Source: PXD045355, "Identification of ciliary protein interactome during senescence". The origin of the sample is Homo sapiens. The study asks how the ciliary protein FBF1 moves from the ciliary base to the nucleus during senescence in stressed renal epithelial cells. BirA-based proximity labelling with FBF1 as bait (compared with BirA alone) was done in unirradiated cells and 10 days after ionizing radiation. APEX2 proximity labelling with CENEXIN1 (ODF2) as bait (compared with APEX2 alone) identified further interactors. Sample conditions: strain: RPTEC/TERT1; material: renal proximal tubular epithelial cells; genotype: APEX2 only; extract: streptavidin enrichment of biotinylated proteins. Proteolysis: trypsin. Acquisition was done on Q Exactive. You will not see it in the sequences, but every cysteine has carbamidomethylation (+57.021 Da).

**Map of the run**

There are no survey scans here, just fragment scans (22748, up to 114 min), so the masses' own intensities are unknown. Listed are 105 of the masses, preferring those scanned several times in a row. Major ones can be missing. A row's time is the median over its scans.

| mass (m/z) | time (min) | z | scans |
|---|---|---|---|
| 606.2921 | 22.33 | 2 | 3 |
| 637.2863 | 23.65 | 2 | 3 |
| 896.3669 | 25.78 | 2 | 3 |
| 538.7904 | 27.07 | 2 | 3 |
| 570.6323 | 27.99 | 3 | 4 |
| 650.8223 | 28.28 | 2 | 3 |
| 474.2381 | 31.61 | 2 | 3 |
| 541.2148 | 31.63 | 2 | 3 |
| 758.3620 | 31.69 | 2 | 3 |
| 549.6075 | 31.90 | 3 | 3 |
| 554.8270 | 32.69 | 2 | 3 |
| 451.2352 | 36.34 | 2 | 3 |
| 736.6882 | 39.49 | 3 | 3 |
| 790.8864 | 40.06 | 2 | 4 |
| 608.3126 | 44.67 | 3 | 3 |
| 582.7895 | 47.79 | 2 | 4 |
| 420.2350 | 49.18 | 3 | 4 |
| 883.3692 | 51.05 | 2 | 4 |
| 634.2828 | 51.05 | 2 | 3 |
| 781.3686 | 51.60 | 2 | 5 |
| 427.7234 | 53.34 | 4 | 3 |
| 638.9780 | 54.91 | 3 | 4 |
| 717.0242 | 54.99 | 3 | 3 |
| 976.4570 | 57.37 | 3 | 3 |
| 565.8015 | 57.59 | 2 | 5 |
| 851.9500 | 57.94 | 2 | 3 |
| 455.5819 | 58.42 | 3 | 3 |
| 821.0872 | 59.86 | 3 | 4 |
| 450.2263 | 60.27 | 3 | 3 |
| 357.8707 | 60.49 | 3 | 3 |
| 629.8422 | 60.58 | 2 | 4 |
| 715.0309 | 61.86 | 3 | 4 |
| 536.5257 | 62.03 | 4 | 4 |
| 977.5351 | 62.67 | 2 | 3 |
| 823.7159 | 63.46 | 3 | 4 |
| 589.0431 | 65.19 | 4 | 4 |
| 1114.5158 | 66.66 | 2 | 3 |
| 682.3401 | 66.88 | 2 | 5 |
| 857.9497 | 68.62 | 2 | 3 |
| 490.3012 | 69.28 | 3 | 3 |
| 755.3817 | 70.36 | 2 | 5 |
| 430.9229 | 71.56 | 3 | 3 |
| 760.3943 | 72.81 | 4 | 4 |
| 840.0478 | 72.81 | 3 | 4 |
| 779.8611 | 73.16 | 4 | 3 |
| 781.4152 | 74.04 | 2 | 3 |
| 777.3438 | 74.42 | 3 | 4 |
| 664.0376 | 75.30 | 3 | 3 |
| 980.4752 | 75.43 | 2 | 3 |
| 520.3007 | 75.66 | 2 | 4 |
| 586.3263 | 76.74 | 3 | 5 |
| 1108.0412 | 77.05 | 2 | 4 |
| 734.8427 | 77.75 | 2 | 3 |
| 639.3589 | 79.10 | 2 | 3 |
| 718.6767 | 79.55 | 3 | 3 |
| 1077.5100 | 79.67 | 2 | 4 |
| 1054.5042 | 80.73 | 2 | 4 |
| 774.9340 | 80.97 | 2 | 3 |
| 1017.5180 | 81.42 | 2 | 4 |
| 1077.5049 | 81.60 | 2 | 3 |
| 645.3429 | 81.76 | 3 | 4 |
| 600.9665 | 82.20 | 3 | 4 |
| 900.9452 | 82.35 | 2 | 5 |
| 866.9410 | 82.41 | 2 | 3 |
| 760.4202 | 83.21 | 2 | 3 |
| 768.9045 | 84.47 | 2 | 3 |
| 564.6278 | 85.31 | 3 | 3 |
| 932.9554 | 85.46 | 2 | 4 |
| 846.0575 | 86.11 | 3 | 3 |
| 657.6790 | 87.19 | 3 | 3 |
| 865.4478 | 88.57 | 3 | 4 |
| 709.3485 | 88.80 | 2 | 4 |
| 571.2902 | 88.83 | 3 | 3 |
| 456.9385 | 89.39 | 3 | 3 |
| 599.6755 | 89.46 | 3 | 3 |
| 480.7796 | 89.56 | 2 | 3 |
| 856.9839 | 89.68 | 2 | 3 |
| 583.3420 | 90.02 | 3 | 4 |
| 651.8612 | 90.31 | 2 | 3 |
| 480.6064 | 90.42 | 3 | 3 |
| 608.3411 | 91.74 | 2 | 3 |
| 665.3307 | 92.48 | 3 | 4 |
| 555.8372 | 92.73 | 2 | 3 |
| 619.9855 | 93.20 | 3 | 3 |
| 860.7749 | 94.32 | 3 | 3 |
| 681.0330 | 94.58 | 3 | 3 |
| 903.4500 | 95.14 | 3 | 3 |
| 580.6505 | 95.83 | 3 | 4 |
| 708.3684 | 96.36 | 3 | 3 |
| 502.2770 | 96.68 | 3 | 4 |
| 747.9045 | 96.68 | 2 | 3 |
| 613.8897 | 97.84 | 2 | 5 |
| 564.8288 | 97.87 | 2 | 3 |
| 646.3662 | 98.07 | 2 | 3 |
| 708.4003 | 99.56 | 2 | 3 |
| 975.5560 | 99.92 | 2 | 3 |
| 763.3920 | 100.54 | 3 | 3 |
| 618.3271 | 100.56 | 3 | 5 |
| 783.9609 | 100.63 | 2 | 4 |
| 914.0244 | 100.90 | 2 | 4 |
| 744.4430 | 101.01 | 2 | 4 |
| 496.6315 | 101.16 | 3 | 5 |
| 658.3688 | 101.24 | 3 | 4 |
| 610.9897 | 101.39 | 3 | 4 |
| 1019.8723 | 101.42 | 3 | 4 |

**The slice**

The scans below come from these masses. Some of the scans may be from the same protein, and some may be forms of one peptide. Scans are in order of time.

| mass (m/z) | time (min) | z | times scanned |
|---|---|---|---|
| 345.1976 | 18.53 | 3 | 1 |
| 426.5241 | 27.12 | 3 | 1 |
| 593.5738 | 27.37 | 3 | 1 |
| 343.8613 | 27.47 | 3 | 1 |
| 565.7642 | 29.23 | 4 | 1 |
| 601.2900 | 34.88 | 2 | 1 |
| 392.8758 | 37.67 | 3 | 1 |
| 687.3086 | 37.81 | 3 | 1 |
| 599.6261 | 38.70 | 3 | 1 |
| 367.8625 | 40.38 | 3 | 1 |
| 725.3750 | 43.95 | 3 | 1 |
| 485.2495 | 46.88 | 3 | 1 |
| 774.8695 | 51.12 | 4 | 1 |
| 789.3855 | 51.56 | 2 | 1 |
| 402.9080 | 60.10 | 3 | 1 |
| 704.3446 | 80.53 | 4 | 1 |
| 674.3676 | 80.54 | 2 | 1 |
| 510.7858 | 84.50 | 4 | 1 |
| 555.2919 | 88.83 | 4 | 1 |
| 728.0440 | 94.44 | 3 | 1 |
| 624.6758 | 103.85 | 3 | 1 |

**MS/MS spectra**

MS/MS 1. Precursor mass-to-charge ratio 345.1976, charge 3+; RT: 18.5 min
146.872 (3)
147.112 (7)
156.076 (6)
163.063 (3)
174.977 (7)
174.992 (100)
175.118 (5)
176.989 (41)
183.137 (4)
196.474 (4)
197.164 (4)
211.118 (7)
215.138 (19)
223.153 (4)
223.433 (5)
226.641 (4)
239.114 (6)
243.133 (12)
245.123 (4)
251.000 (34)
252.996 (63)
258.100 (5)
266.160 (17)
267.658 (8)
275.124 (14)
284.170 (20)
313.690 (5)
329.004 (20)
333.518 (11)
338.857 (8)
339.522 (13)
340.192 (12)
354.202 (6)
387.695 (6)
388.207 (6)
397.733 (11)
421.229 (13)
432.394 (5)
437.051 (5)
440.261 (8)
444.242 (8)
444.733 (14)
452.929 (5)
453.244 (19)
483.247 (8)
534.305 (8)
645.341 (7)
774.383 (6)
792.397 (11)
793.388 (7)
Fragment assignments: 147.11 [y1] | 211.12 [y3++] | 266.16 [y2-H2O] | 267.66 [y4++] | 284.17 [y2] | 339.52 [precursor-NH3+++] | 354.20 [b3-NH3] | 387.70 [y6-H2O++] | 388.21 [internal LHH] | 421.23 [y3] | 444.24 [b7++] | 444.73 [y7-NH3++] | 453.24 [y7++] | 483.25 [b4-NH3] | 645.34 [y5-H2O] | 774.38 [y6-H2O] | 792.40 [y6]
Ranked matches: {"KLEELHHK": "confident, 99%"}

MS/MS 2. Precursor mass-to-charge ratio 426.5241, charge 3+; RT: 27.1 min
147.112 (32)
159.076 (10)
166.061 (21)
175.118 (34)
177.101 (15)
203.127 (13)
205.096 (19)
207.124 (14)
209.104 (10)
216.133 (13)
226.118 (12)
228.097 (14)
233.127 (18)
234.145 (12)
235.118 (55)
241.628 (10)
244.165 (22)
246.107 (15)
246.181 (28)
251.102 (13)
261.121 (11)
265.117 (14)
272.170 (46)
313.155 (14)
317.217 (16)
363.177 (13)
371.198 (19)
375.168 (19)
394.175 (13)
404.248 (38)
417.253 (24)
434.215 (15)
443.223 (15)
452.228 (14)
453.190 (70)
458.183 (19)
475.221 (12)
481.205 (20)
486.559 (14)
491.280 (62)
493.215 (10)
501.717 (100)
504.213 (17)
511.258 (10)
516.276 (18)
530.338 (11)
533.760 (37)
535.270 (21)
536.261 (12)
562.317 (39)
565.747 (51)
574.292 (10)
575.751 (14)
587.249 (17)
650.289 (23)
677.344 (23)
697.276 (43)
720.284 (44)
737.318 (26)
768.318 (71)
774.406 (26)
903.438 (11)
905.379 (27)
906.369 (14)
Fragment assignments: 147.11 [y1] | 177.10 [a2] | 205.10 [b2] | 216.13 [y2-H2O] | 226.12 [internal GAP] | 234.15 [y2] | 363.18 [internal GAPH] | 394.18 [y3] | 453.19 [y8++] | 481.21 [y4] | 501.72 [y9++] | 565.75 [y11++] | 697.28 [y6] | 768.32 [y7] | 905.38 [y8]
Ranked matches: {"FGAPHASESCSK": "confident, 99%"}

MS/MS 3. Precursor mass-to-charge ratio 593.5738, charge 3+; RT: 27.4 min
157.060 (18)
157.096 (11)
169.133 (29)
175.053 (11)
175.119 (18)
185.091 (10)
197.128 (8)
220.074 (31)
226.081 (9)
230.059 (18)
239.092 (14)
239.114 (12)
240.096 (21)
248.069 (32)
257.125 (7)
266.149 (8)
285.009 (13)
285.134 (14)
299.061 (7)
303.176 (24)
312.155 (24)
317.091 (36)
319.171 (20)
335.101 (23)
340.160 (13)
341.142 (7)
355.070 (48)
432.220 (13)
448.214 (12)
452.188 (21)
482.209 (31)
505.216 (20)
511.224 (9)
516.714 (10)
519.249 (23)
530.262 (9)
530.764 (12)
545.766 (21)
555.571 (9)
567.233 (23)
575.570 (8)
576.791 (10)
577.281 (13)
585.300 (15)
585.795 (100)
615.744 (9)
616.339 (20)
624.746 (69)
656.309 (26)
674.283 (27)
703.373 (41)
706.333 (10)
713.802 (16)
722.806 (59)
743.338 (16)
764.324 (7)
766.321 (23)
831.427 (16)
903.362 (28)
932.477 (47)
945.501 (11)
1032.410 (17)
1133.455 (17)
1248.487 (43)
Fragment assignments: 157.10 [internal SP-CO] | 169.13 [internal PV-CO] | 175.12 [y1] | 185.09 [internal SP] | 197.13 [internal PV] | 220.07 [a2] | 230.06 [b2-H2O] | 248.07 [b2] | 312.16 [internal PVD] | 317.09 [b3-H2O] | 319.17 [y3] | 335.10 [b3] | 448.21 [y4] | 452.19 [y8++] | 482.21 [y13+++] | 516.71 [y9++] | 519.25 [y5] | 567.23 [y10++] | 615.74 [y11-H2O++] | 624.75 [y11++] | 656.31 [y6] | 674.28 [y12++] | 713.80 [y13-H2O++] | 722.81 [y13++] | 743.34 [y7] | 766.32 [y14++] | 903.36 [y8] | 1032.41 [y9] | 1133.46 [y10] | 1248.49 [y11]
Ranked matches: {"CSSPVDTECSHAEGSR": "confident, 99%"}

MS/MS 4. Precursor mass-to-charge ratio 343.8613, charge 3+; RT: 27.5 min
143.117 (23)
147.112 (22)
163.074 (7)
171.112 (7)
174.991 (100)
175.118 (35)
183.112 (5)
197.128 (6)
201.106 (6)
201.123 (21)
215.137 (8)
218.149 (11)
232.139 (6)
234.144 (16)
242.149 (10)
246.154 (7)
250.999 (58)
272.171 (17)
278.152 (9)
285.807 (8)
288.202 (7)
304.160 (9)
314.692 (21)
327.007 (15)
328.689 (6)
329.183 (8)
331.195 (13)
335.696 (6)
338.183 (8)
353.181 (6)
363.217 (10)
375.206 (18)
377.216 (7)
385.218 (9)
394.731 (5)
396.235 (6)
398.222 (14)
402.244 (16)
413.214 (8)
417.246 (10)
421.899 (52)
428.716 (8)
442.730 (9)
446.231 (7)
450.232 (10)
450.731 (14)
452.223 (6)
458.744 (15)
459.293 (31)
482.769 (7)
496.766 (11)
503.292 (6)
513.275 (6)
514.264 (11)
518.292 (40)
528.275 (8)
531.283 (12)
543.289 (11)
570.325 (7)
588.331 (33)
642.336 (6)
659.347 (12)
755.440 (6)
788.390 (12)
Fragment assignments: 175.12 [y1] | 288.20 [y2] | 338.18 [precursor-NH3+++] | 385.22 [y3-NH3] | 402.24 [y3] | 450.23 [y8-NH3++] | 458.74 [y8++] | 513.28 [y4-H2O] | 514.26 [y4-NH3] | 531.28 [y4] | 659.35 [y6] | 788.39 [y7]
Ranked matches: {"LKEGAENLR": "tentative, 50%", "IKEGAENLR": "tentative, 50%"}

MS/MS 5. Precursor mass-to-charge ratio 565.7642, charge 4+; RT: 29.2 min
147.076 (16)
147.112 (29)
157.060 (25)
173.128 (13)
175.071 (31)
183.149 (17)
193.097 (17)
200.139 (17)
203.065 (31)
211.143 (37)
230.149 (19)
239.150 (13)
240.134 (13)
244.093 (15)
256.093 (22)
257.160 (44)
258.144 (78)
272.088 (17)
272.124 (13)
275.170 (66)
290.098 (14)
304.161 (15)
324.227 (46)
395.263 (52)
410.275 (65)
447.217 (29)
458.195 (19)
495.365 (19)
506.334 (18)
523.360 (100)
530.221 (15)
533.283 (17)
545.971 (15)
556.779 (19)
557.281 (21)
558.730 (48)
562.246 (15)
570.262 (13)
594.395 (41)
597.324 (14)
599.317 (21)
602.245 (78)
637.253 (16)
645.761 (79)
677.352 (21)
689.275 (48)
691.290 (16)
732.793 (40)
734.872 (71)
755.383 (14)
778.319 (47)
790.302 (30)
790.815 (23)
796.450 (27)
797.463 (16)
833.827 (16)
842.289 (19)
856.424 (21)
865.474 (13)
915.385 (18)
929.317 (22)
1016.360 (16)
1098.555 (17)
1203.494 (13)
Fragment assignments: 147.08 [internal SS-CO] | 147.11 [y1] | 157.06 [internal SS-H2O] | 175.07 [internal SS] | 183.15 [internal PL-CO] | 200.14 [b2] | 203.07 [internal SD] | 211.14 [internal PL] | 244.09 [internal DQ] | 257.16 [y2-H2O] | 258.14 [y2-NH3] | 272.09 [internal SDS-H2O] | 275.17 [y2] | 290.10 [internal SDS] | 324.23 [internal PLL] | 395.26 [internal APLL] | 410.28 [b4] | 447.22 [y4] | 458.20 [y8++] | 495.37 [a5] | 506.33 [b5-NH3] | 523.36 [b5] | 530.22 [y10++] | 558.73 [y11++] | 562.25 [y5] | 594.40 [b6] | 597.32 [internal PLLASD] | 602.25 [y12++] | 637.25 [y13-NH3++] | 645.76 [y13++] | 689.28 [y14++] | 691.29 [y6] | 732.79 [y15++] | 778.32 [y7] | 790.30 [y16++] | 796.45 [b8] | 833.83 [y17++] | 865.47 [b9-H2O] | 915.39 [y8] | 1203.49 [y12]
Ranked matches: {"KAPLLASDSSSSGGSHSEDGDQK": "confident, 99%"}

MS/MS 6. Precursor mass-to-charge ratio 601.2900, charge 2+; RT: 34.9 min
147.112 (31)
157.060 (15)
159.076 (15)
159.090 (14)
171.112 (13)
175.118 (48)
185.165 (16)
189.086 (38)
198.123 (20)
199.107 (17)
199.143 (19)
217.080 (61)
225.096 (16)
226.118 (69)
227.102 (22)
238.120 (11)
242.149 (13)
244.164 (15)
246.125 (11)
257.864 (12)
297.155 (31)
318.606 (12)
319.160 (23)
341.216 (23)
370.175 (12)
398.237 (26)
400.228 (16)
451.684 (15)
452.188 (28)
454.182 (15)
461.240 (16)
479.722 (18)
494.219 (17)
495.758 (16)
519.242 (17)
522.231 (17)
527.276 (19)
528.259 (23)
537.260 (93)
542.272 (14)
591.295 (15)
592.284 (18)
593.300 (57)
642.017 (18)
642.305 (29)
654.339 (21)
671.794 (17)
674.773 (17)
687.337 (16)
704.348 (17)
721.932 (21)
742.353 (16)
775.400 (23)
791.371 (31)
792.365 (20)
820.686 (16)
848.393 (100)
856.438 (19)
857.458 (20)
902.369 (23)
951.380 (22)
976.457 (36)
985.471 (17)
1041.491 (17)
Fragment assignments: 159.09 [imm. W] | 175.12 [y1] | 198.12 [a3] | 226.12 [b3] | 297.16 [internal APQ] | 461.24 [y5] | 479.72 [y10-H2O++] | 528.26 [y11-H2O++] | 537.26 [y11++] | 592.28 [precursor-H2O++] | 704.35 [y7] | 791.37 [y8] | 848.39 [y9] | 976.46 [y10]
Ranked matches: {"GAPQGSGWAGASR": "confident, 99%"}

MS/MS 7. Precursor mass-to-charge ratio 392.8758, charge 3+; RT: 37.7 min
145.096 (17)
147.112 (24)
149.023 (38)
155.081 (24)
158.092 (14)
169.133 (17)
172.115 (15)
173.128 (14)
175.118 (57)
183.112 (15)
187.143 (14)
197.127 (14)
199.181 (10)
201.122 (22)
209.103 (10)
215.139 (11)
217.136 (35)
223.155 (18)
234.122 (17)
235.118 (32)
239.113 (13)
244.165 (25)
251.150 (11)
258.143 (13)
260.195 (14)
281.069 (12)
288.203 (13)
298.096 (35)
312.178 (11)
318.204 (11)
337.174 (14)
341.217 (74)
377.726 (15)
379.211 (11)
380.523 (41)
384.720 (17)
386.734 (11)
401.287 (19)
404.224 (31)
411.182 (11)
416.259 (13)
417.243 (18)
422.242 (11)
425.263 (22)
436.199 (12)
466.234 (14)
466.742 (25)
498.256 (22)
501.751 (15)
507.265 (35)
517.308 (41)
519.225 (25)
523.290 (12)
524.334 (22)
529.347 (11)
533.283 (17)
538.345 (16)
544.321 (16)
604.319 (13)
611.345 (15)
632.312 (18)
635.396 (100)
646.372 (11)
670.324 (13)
Fragment assignments: 158.09 [y1-NH3] | 175.12 [y1] | 217.14 [a2] | 288.20 [y2] | 318.20 [y5++] | 386.73 [y6++] | 401.29 [y3] | 411.18 [internal LCH] | 436.20 [b7-H2O++] | 466.74 [y7++] | 501.75 [b8++] | 523.29 [y8++] | 538.35 [y4] | 635.40 [y5]
Ranked matches: {"MLCHPHIIR": "confident, 99%"}

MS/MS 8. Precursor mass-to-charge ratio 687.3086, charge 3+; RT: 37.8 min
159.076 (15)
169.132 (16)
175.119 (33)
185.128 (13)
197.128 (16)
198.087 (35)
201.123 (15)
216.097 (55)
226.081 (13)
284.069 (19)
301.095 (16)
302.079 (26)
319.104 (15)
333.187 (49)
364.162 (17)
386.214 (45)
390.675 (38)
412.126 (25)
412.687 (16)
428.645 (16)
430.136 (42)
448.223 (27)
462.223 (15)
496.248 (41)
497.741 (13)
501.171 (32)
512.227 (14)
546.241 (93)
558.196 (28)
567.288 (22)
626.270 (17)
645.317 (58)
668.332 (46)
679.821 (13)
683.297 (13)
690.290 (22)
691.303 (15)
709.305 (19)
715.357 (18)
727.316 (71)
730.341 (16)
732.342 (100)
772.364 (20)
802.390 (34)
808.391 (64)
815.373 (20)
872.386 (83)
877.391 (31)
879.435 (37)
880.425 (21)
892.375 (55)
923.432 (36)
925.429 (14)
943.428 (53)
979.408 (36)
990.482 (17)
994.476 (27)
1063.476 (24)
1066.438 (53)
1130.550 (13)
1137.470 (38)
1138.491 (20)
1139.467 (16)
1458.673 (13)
Fragment assignments: 175.12 [y1] | 364.16 [b6++] | 386.21 [y4] | 412.69 [b7++] | 462.22 [b8++] | 497.74 [b9++] | 512.23 [b4] | 546.24 [y5] | 626.27 [b5] | 645.32 [y6] | 709.31 [b6-H2O] | 727.32 [b6] | 732.34 [y7] | 892.38 [y8] | 923.43 [b8] | 979.41 [y9] | 994.48 [b9] | 1066.44 [y10] | 1137.47 [y11]
Ranked matches: {"CTLHNTPVASSCSVCGGPR": "confident, 99%"}

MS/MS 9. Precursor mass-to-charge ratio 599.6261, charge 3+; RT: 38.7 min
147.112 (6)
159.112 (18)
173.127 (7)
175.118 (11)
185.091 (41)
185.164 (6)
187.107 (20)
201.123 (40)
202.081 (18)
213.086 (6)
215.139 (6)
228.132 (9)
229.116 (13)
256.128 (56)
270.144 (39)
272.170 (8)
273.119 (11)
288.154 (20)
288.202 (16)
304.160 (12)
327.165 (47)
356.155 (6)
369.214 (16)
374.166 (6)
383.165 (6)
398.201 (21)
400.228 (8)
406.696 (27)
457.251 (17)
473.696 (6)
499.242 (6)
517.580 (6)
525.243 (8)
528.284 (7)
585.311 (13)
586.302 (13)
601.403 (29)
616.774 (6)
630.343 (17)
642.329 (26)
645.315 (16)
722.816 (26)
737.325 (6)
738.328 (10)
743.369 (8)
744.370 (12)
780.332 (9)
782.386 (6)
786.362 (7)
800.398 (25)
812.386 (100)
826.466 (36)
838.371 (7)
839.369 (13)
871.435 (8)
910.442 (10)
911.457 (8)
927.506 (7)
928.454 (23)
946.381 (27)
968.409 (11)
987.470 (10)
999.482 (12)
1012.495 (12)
Fragment assignments: 175.12 [y1] | 185.09 [b2] | 228.13 [a3] | 256.13 [b3] | 273.12 [internal SGAG] | 327.17 [b4] | 398.20 [b5] | 400.23 [y4] | 457.25 [y5] | 528.28 [y6] | 585.31 [y7] | 642.33 [y8] | 743.37 [y9] | 782.39 [y10-H2O] | 800.40 [y10] | 871.44 [y11] | 910.44 [y12-H2O] | 928.45 [y12] | 999.48 [y13]
Ranked matches: {"[Acetyl]-AAAAASGAGGAAGAGTGGAGPAGR": "confident, 99%"}

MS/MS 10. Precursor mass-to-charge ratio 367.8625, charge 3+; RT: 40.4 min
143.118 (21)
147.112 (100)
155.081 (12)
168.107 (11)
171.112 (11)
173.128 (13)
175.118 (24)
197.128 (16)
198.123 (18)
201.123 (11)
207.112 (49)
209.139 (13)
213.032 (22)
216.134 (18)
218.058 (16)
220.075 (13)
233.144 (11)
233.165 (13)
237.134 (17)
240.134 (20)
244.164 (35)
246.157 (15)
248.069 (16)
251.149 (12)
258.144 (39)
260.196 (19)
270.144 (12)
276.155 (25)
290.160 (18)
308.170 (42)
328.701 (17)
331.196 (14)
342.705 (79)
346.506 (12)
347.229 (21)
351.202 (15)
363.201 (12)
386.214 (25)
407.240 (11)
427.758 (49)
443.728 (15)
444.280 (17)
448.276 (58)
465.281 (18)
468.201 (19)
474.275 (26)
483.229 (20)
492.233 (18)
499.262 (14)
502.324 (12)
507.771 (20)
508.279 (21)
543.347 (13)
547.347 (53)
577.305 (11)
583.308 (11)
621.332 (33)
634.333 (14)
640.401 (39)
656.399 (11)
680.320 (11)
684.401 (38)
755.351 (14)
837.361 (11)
Fragment assignments: 147.11 [y1] | 220.08 [a2] | 248.07 [b2] | 260.20 [y2] | 308.17 [internal GLH] | 342.71 [y6++] | 347.23 [y3] | 407.24 [internal GLHV] | 427.76 [y8++] | 448.28 [y4] | 468.20 [internal CGLH] | 499.26 [y9-NH3++] | 507.77 [y9++] | 547.35 [y5] | 684.40 [y6] | 755.35 [b7]
Ranked matches: {"SCGLHVTSIK": "confident, 99%"}

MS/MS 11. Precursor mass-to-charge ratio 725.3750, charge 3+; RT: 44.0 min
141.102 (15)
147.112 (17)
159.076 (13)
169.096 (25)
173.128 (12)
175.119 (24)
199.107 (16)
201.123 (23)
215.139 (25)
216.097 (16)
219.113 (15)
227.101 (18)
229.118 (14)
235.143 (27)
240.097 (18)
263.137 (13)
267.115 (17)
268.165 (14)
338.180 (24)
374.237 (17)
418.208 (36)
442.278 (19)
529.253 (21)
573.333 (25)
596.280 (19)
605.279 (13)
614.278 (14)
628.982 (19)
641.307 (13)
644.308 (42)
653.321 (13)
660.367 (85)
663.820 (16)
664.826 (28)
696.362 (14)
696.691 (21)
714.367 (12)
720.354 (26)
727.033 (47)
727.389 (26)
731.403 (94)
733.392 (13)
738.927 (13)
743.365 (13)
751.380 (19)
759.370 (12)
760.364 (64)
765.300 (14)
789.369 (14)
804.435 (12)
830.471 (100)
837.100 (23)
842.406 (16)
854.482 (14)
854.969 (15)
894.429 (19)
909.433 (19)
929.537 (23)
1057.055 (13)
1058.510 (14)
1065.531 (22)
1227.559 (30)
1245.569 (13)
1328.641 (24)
Fragment assignments: 147.11 [y1] | 199.11 [b2-NH3] | 374.24 [y3] | 418.21 [b4] | 529.25 [b10++] | 573.33 [y5] | 614.28 [b12-H2O++] | 644.31 [b6] | 660.37 [y6] | 663.82 [b13-H2O++] | 714.37 [y7-NH3] | 731.40 [y7] | 830.47 [y8] | 842.41 [b8] | 929.54 [y9] | 1227.56 [b12-H2O] | 1245.57 [b12]
Ranked matches: {"KSMAPEPTQSSTVVASAQQVK": "confident, 99%"}

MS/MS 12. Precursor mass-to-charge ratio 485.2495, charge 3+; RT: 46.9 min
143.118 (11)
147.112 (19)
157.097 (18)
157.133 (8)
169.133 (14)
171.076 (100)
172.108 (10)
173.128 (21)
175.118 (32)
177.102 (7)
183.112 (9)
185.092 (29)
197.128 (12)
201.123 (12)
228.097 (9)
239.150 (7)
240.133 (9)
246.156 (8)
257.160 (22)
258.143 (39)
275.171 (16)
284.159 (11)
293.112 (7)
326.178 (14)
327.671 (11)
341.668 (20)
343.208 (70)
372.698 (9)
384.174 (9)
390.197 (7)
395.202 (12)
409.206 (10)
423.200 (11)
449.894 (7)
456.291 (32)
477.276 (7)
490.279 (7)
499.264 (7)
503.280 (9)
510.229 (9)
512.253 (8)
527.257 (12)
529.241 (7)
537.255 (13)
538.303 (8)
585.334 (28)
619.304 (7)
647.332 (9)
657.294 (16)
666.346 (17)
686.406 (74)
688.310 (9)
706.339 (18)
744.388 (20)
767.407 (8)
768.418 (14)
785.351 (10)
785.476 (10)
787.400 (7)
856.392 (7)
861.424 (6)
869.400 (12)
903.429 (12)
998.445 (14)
Fragment assignments: 172.11 [y3++] | 175.12 [y1] | 246.16 [y2] | 326.18 [y3-NH3] | 343.21 [y3] | 456.29 [y4] | 585.33 [y5] | 619.30 [b5] | 706.34 [b6] | 869.40 [b7] | 998.45 [b8]
Ranked matches: {"KPTYESYELPAR": "confident, 99%"}

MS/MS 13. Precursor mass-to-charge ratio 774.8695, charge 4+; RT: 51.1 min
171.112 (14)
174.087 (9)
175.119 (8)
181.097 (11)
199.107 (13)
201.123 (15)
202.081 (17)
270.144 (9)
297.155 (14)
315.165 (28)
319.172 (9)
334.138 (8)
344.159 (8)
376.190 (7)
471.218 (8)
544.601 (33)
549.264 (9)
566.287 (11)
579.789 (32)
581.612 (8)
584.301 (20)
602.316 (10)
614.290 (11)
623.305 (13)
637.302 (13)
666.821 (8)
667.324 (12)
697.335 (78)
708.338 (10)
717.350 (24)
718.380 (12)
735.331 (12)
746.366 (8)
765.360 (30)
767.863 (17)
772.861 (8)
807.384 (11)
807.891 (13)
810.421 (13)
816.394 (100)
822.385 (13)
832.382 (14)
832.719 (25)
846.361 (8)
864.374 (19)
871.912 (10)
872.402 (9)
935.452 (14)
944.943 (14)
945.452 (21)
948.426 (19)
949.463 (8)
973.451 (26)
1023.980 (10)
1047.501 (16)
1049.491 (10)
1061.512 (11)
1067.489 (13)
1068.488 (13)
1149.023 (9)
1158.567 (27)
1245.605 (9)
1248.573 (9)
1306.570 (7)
Fragment assignments: 171.11 [internal PT-CO] | 174.09 [a2] | 175.12 [y1] | 181.10 [internal PT-H2O] | 199.11 [internal PT] | 201.12 [internal SL] | 202.08 [b2] | 297.16 [b3-H2O] | 315.17 [b3] | 319.17 [y3] | 376.19 [y4] | 471.22 [b5-H2O] | 544.60 [y17+++] | 579.79 [y12++] | 584.30 [b6-H2O] | 602.32 [b6] | 623.31 [y13++] | 666.82 [y14++] | 667.32 [y14++ isotope] | 697.34 [y7] | 708.34 [y15-H2O++] | 717.35 [y15++] | 767.86 [y16++] | 807.38 [y17-H2O++] | 807.89 [y17-NH3++] | 810.42 [y8] | 816.39 [y17++] | 832.38 [y26+++] | 832.72 [y26+++ isotope] | 871.91 [y18-H2O++] | 872.40 [y18-NH3++] | 944.94 [y20++] | 945.45 [b9-H2O] | 973.45 [y21++] | 1023.98 [y22++] | 1061.51 [y11] | 1067.49 [y23++] | 1149.02 [y24++] | 1158.57 [y12] | 1245.61 [y13] | 1248.57 [b13-NH3]
Ranked matches: {"NSLSSLPTYSTGGAEPTTSSPGGHLPSHGSGR": "confident, 99%"}

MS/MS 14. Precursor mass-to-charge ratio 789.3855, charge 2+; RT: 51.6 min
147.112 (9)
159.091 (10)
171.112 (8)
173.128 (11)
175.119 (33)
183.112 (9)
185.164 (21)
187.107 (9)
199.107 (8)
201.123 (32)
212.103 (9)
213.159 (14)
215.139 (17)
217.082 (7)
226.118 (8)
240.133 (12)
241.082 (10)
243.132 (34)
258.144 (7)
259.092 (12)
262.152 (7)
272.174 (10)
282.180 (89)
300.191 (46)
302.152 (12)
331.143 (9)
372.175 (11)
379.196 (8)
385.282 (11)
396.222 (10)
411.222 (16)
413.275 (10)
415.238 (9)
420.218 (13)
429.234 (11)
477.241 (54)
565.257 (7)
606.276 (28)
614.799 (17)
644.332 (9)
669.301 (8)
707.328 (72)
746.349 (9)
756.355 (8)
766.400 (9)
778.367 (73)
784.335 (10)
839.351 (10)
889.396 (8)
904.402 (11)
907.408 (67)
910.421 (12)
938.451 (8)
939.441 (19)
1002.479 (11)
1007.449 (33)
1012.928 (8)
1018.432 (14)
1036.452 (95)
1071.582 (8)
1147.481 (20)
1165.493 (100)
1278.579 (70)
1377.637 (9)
Fragment assignments: 173.13 [a2] | 175.12 [y1] | 183.11 [b2-H2O] | 185.16 [internal VL-CO] | 187.11 [internal SV] | 201.12 [b2] | 213.16 [internal VL] | 215.14 [internal LE-CO] | 241.08 [internal EE-H2O] | 243.13 [internal LE] | 259.09 [internal EE] | 262.15 [y2] | 282.18 [b3-H2O] | 300.19 [b3] | 372.18 [internal LEE] | 385.28 [a4] | 413.28 [b4] | 420.22 [y4] | 429.23 [internal SVLE] | 477.24 [y5] | 707.33 [y7] | 778.37 [y8] | 889.40 [y9-H2O] | 907.41 [y9] | 1018.43 [y10-H2O] | 1036.45 [y10] | 1147.48 [y11-H2O] | 1165.49 [y11] | 1278.58 [y12] | 1377.64 [y13]
Ranked matches: {"LSVLEEEATEGGTSR": "confident, 99%"}

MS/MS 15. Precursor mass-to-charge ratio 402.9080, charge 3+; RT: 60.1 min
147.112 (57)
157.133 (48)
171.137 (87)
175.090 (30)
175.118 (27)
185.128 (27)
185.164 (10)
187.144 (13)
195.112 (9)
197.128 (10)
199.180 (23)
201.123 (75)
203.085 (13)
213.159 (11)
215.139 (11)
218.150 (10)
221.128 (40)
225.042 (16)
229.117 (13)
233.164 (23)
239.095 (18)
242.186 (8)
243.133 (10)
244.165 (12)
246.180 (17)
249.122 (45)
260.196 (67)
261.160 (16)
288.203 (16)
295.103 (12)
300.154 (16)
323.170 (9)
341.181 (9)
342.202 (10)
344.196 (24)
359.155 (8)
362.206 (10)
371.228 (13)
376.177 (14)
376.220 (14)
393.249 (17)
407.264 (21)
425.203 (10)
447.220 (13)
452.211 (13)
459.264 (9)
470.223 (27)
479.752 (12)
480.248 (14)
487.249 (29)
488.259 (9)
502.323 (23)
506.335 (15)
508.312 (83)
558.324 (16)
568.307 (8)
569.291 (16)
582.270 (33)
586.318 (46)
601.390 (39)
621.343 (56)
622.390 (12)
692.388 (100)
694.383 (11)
Fragment assignments: 147.11 [y1] | 242.19 [y2-H2O] | 260.20 [y2] | 341.18 [b3-H2O] | 344.20 [internal ITF-H2O] | 359.16 [internal TEQ] | 362.21 [internal ITF] | 407.26 [y3] | 470.22 [b4-NH3] | 487.25 [b4] | 508.31 [y4] | 558.32 [a5] | 568.31 [b5-H2O] | 569.29 [b5-NH3] | 586.32 [b5]
Ranked matches: {"KTEQVITFLK": "confident, 99%"}

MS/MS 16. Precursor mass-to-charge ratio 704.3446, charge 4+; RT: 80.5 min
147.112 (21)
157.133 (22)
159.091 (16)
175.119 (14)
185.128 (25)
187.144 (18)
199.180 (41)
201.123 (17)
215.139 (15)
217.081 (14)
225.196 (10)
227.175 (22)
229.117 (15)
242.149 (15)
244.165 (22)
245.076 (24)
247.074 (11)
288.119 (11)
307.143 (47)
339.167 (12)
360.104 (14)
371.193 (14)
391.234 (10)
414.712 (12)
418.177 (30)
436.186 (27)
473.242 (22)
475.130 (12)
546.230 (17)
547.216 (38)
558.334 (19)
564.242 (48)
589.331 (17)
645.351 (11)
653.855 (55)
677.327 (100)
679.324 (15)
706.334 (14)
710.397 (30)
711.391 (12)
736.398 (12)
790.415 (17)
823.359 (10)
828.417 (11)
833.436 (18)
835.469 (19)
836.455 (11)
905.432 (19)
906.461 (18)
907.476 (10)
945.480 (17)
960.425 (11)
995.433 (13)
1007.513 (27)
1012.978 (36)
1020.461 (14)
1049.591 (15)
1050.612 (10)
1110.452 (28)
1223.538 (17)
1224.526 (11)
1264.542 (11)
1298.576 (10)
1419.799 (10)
Fragment assignments: 147.11 [y1] | 187.14 [internal TL-CO] | 199.18 [a2] | 201.12 [internal VT] | 215.14 [internal TL] | 217.08 [internal DE-CO] | 227.18 [b2] | 229.12 [internal LD] | 242.15 [internal LQ] | 245.08 [internal DE] | 247.07 [internal MD] | 307.14 [y2] | 339.17 [y5++] | 360.10 [internal DED] | 371.19 [internal LQE] | 418.18 [y3-H2O] | 436.19 [y3] | 475.13 [internal DEDD] | 546.23 [y4-H2O] | 547.22 [y4-NH3] | 564.24 [y4] | 589.33 [b10++] | 645.35 [b11-NH3++] | 653.86 [b11++] | 677.33 [y5] | 710.40 [b12++] | 736.40 [b6] | 790.42 [y6] | 833.44 [b14++] | 835.47 [b7] | 905.43 [y7] | 1012.98 [b17++] | 1020.46 [y8] | 1049.59 [b9] | 1264.54 [y10] | 1419.80 [b12]
Ranked matches: {"LLDKEHVTLQELMDEDDILQECK": "confident, 99%"}

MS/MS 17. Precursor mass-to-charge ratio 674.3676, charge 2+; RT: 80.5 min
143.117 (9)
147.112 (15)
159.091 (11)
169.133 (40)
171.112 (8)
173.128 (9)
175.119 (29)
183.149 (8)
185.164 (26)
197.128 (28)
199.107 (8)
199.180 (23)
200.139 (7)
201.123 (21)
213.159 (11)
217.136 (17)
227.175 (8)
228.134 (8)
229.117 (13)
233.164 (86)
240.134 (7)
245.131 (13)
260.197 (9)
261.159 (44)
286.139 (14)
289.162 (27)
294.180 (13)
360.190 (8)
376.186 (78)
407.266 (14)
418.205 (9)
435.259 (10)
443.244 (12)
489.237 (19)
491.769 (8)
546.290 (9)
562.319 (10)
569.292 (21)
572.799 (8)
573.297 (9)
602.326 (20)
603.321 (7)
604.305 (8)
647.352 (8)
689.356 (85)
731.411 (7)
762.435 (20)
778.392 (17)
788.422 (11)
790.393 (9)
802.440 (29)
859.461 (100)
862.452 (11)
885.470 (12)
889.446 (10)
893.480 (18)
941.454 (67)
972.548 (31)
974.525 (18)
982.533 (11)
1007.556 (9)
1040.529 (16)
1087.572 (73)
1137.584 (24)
Fragment assignments: 143.12 [internal LG-CO] | 171.11 [internal LG] | 173.13 [internal IS-CO] | 175.12 [y1] | 201.12 [internal IS] | 229.12 [internal LD] | 233.16 [a2] | 261.16 [b2] | 286.14 [internal DLG] | 289.16 [y2] | 376.19 [b3] | 418.21 [y3] | 489.24 [y4] | 546.29 [b5] | 602.33 [y5] | 689.36 [y6] | 802.44 [y7] | 859.46 [y8] | 972.55 [y9] | 1087.57 [y10]
Ranked matches: {"FLDLGISIAENR": "confident, 99%"}

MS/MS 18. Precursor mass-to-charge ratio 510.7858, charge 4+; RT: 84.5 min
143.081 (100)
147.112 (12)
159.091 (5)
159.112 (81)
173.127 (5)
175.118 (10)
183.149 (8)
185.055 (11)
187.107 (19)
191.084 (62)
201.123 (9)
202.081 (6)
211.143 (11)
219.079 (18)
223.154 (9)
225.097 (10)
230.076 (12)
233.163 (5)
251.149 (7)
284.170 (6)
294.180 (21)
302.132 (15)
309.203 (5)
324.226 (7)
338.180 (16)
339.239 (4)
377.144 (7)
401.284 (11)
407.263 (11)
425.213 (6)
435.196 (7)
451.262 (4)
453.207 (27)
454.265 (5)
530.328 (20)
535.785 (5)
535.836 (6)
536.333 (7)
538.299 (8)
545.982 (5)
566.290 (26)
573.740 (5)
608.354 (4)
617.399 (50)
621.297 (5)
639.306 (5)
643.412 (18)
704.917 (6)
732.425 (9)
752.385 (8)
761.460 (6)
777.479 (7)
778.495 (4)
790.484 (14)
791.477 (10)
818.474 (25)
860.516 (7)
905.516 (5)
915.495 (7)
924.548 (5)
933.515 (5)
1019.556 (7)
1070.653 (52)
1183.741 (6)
Fragment assignments: 147.11 [y1] | 191.08 [a2] | 219.08 [b2] | 294.18 [y2] | 302.13 [internal SVD] | 309.20 [y5++] | 324.23 [internal IPL] | 338.18 [internal LSH] | 339.24 [internal PLK] | 407.26 [y3] | 451.26 [internal LSHI] | 453.21 [internal DLSH] | 454.27 [internal PLKD] | 535.84 [y9++] | 536.33 [y9++ isotope] | 545.98 [y14+++] | 617.40 [y5] | 732.43 [y6] | 818.47 [y14++] | 860.52 [y7] | 1070.65 [y9] | 1183.74 [y10]
Ranked matches: {"SMSVDLSHIPLKDPLLFK": "confident, 99%"}

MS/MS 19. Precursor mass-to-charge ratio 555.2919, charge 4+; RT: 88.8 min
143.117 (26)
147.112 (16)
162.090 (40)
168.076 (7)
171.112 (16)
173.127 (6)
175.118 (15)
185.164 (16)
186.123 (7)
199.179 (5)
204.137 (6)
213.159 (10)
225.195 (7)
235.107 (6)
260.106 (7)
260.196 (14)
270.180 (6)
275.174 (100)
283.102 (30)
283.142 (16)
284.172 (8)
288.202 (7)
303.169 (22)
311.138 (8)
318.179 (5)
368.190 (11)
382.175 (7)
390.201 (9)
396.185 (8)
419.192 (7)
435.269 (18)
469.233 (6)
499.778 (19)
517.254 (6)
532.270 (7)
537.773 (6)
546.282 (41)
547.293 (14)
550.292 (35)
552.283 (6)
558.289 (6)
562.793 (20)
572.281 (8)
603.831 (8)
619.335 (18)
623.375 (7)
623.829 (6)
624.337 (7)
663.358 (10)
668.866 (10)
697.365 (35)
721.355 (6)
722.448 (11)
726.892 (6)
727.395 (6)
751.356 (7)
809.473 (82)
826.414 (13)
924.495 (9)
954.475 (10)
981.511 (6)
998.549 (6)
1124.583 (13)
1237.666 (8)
Fragment assignments: 143.12 [a2] | 147.11 [y1] | 171.11 [b2] | 270.18 [internal VLG] | 284.17 [y2] | 318.18 [b3] | 382.18 [internal FYA] | 396.19 [y3-NH3] | 469.23 [y7-NH3++] | 552.28 [b5] | 562.79 [y9++] | 619.34 [y10++] | 663.36 [y5] | 668.87 [y11++] | 826.41 [y6] | 954.48 [y7] | 1124.58 [y9] | 1237.67 [y10]
Ranked matches: {"AVFYAACVVLGLQYLHEHK": "confident, 99%"}

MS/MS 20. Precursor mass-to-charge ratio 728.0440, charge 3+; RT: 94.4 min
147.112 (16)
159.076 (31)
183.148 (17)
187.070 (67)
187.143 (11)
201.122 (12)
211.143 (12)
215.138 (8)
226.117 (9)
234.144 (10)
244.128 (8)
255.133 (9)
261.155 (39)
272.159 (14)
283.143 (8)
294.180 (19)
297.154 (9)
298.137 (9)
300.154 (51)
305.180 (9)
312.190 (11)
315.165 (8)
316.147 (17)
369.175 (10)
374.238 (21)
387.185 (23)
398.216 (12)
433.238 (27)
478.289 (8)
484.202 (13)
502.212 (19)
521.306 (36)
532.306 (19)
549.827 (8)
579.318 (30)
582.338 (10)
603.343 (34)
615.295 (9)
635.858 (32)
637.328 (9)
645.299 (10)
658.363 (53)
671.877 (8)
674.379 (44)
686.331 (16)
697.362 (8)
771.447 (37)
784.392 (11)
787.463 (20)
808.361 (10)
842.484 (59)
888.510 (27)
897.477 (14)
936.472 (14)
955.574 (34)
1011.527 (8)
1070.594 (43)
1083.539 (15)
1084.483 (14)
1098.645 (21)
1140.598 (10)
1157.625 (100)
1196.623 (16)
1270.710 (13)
Fragment assignments: 147.11 [y1] | 234.14 [y2] | 294.18 [internal PLT-H2O] | 297.15 [b3-H2O] | 298.14 [b3-NH3] | 305.18 [y3] | 312.19 [internal PLT] | 315.17 [b3] | 433.24 [y5] | 532.31 [y6] | 549.83 [y12++] | 603.34 [y7] | 645.30 [b6] | 674.38 [y8] | 787.46 [y9] | 808.36 [b7] | 888.51 [y10] | 1098.65 [y12]
Ranked matches: {"VSQMAQYFEPLTLAAVGAASK": "confident, 99%"}
Probable second peptide in the scan: DALSDLALHFLNK, 2+, precursor 728.89. Ions: 187.07 [b2] | 261.16 [y2] | 300.15 [b3] | 374.24 [y3] | 387.19 [b4] | 502.21 [b5] | 521.31 [y4] | 615.30 [b6] | 658.36 [y5] | 686.33 [b7] | 771.45 [y6] | 842.48 [y7] | 936.47 [b9] | 955.57 [y8] | 1070.59 [y9] | 1083.54 [b10] | 1157.63 [y10] | 1196.62 [b11] | 1270.71 [y11]

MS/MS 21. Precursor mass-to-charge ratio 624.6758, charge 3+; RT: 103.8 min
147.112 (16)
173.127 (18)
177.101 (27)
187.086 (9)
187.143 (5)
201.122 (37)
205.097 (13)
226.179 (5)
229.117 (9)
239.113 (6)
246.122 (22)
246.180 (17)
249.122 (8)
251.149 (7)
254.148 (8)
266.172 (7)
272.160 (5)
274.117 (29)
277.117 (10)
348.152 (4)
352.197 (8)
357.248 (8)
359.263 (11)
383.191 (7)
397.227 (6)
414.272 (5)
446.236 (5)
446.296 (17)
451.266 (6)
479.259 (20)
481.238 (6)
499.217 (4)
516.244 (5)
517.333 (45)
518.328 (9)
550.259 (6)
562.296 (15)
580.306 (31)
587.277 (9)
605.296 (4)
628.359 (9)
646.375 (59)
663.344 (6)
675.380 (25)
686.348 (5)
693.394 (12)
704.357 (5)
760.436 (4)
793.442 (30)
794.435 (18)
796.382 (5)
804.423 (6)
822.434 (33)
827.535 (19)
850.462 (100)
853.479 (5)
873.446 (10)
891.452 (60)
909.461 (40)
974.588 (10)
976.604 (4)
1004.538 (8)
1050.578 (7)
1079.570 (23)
Fragment assignments: 147.11 [y1] | 177.10 [internal GF-CO] | 201.12 [a2] | 205.10 [internal GF] | 229.12 [b2] | 239.11 [internal HT] | 246.18 [y2] | 249.12 [internal FE-CO] | 251.15 [internal IH] | 254.15 [internal ASL-H2O] | 272.16 [internal ASL] | 277.12 [internal FE] | 348.15 [internal FEA] | 352.20 [internal IHT] | 359.26 [y3] | 397.23 [y7++] | 446.24 [b8-H2O++] | 446.30 [y4] | 451.27 [a4] | 479.26 [b4] | 481.24 [internal HTIE] | 517.33 [y5] | 562.30 [b5-H2O] | 580.31 [b5] | 628.36 [y6-H2O] | 646.38 [y6] | 675.38 [b6-H2O] | 693.39 [b6] | 793.44 [y7] | 794.44 [a7] | 804.42 [b7-H2O] | 822.43 [b7] | 850.46 [y8] | 891.45 [b8-H2O] | 909.46 [b8] | 1004.54 [b9-H2O] | 1050.58 [y10] | 1079.57 [b10]
Ranked matches: {"DIIHTIESLGFEASLVK": "confident, 99%"}

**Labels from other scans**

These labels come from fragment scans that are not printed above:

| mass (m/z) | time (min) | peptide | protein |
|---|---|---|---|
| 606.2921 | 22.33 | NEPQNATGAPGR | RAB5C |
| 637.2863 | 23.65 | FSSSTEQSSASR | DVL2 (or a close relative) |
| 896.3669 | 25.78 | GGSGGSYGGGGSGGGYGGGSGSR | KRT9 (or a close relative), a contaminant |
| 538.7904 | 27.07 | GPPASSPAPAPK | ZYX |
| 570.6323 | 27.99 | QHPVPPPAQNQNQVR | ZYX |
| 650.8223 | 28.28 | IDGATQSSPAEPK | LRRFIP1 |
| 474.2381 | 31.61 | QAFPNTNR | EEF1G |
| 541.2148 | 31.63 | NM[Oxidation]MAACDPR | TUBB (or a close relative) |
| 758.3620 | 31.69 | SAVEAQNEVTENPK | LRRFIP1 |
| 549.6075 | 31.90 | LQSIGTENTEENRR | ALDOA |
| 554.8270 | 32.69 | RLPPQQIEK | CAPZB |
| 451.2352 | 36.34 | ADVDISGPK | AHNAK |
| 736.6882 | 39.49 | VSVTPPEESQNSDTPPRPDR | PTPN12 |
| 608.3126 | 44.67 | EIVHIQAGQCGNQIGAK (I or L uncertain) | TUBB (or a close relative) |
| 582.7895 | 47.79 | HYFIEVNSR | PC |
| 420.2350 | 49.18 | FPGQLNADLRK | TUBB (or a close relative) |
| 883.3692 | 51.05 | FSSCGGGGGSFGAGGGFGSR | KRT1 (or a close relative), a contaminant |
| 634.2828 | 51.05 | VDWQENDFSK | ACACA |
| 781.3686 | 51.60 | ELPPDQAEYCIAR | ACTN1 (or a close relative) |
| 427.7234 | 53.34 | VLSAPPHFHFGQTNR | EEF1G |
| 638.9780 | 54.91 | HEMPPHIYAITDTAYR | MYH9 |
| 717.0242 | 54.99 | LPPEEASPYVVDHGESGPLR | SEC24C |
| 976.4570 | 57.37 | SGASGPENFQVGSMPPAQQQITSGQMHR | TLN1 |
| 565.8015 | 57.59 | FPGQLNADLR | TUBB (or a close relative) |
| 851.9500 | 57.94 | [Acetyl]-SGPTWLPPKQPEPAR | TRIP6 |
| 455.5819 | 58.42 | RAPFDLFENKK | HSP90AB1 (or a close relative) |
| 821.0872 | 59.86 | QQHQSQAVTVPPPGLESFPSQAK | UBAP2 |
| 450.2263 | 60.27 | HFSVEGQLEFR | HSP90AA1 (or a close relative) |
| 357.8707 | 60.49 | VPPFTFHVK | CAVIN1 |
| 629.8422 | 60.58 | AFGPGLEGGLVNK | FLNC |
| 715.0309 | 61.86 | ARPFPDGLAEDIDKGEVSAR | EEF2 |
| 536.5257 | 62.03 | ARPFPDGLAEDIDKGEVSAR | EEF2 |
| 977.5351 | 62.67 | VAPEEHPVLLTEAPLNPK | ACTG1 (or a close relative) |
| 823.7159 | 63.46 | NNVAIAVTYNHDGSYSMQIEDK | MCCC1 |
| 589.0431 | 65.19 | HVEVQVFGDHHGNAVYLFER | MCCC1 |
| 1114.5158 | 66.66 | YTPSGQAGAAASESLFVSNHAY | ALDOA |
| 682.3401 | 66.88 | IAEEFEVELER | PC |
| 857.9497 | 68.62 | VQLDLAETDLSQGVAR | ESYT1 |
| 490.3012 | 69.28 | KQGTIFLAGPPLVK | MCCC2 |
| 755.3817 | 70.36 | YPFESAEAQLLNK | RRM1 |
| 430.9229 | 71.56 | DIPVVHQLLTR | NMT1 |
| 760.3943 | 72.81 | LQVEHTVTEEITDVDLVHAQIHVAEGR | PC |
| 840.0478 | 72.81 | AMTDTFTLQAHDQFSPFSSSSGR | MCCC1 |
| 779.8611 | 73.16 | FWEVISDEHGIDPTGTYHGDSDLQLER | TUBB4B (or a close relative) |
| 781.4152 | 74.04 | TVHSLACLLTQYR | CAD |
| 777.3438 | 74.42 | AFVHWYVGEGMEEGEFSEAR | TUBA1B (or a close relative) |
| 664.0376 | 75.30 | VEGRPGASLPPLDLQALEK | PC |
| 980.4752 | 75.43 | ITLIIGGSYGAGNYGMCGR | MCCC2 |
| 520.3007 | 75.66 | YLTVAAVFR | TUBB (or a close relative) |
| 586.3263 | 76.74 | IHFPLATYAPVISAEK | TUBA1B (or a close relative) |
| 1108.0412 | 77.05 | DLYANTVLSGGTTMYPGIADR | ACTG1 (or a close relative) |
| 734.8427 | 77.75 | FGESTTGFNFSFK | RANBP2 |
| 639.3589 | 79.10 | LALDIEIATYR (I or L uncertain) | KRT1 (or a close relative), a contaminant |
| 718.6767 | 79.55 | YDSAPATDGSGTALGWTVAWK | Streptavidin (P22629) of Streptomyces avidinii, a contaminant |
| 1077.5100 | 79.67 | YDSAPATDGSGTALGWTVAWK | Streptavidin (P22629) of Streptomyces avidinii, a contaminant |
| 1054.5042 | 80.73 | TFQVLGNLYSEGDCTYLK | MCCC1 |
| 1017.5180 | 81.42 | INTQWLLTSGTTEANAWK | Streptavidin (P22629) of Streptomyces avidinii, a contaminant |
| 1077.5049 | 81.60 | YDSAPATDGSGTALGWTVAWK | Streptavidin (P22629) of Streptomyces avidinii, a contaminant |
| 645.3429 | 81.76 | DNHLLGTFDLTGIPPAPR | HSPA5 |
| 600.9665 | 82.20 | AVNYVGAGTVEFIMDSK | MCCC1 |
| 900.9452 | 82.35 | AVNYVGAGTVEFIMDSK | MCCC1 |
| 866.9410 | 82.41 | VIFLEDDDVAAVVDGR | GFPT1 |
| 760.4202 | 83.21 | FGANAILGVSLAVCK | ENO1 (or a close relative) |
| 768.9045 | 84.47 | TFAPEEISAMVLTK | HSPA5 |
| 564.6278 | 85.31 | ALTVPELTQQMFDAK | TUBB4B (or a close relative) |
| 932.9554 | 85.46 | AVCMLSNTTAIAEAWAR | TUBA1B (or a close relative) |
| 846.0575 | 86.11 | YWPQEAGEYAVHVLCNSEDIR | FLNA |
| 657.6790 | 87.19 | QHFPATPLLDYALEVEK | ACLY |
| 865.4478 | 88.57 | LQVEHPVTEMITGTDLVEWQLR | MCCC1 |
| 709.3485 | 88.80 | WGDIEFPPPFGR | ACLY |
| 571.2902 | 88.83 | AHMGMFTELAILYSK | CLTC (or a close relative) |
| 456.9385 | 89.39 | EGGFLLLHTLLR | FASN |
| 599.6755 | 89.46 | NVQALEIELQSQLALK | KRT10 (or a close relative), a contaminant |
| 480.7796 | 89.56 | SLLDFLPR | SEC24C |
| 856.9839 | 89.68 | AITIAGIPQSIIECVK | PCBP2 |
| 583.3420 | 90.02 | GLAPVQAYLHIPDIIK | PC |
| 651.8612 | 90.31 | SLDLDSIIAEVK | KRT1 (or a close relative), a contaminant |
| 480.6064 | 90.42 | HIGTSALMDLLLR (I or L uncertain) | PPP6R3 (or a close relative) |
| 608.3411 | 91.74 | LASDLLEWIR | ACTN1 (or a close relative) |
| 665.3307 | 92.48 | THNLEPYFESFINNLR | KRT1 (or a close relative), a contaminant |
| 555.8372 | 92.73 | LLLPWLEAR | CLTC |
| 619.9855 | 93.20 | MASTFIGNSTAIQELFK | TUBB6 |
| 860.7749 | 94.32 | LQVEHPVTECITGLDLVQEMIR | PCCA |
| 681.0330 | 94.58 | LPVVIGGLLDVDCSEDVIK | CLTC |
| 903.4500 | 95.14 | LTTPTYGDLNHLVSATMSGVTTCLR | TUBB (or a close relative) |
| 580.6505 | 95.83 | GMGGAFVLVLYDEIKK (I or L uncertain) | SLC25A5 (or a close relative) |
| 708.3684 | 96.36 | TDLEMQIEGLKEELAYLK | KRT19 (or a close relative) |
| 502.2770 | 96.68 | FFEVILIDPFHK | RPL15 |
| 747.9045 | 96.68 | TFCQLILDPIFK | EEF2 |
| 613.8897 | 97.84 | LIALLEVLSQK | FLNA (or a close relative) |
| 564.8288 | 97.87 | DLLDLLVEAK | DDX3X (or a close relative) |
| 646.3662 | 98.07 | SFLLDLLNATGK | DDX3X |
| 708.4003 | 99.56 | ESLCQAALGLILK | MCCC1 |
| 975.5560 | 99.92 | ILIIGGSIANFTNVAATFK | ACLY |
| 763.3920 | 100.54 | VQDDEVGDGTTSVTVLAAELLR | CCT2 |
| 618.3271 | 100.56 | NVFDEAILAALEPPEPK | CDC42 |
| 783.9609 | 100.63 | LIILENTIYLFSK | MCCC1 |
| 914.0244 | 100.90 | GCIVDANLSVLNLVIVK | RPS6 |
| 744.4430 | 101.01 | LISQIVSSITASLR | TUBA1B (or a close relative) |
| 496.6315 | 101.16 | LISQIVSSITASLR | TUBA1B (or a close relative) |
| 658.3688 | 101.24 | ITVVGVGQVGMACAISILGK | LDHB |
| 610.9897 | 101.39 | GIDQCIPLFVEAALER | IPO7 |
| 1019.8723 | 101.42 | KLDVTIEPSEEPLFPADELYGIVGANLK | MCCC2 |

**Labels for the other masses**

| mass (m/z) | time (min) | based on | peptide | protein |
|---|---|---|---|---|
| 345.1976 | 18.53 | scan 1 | KLEELHHK | PKN2 |
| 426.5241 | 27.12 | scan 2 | FGAPHASESCSK | PPP6R2 |
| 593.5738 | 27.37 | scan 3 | CSSPVDTECSHAEGSR | PPP6R2 |
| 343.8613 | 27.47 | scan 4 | LKEGAENLR (I or L uncertain) | PKN2 (or a close relative) |
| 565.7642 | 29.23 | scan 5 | KAPLLASDSSSSGGSHSEDGDQK | PPP6R2 |
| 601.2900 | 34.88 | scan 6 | GAPQGSGWAGASR | CAPN15 |
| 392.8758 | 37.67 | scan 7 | MLCHPHIIR | SIK3 |
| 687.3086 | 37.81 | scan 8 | CTLHNTPVASSCSVCGGPR | CAPN15 |
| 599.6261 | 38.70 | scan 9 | [Acetyl]-AAAAASGAGGAAGAGTGGAGPAGR | SIK3 |
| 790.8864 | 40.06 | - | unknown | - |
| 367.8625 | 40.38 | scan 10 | SCGLHVTSIK | CTPS1 |
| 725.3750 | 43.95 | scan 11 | KSMAPEPTQSSTVVASAQQVK | BLTP3B |
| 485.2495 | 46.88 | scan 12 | KPTYESYELPAR | ATP7A |
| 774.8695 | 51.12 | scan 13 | NSLSSLPTYSTGGAEPTTSSPGGHLPSHGSGR | LZTS2 |
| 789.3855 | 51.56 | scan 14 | LSVLEEEATEGGTSR | CAPN15 |
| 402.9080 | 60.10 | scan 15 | KTEQVITFLK | PPP6R2 |
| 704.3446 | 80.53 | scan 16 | LLDKEHVTLQELMDEDDILQECK | PPP6R2 |
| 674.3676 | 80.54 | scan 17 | FLDLGISIAENR | RBCK1 |
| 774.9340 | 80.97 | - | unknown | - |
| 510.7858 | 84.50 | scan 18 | SMSVDLSHIPLKDPLLFK | BLTP3B |
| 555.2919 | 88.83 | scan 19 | AVFYAACVVLGLQYLHEHK | PKN2 |
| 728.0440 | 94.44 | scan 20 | VSQMAQYFEPLTLAAVGAASK | TLN1 |
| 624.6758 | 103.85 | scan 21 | DIIHTIESLGFEASLVK | ATP7A |

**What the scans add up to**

- Scans 1, 4 and 19: 3 peptides of Serine/threonine-protein kinase N2 (PKN2, Q16513). These scans cover residues 62-70, 92-99 and 759-777 of its 984 residues. 1 of the peptides could also come from a close relative.
- Scans 2, 3, 5, 15 and 16: 5 peptides of Serine/threonine-protein phosphatase 6 regulatory subunit 2 (PPP6R2, O75170). These scans cover residues 16-38, 135-144, 656-667, 769-784 and 814-836 of its 966 residues.
- Scans 6, 8 and 14: 3 peptides of Calpain-15 (CAPN15, O75808). These scans cover residues 152-170, 273-285 and 295-309 of its 1086 residues.
- Scans 7 and 9: 2 peptides of Serine/threonine-protein kinase SIK3 (SIK3, Q9Y2K2). These scans cover residues 2-25 and 119-127 of its 1321 residues.
- Scans 11 and 18: 2 peptides of Bridge-like lipid transfer protein family member 3B (BLTP3B, A0JNW5). These scans cover residues 272-292 and 933-950 of its 1464 residues.
- Scans 12 and 21: 2 peptides of Copper-transporting ATPase 1 (ATP7A, Q04656). These scans cover residues 617-633 and 1412-1423 of its 1500 residues.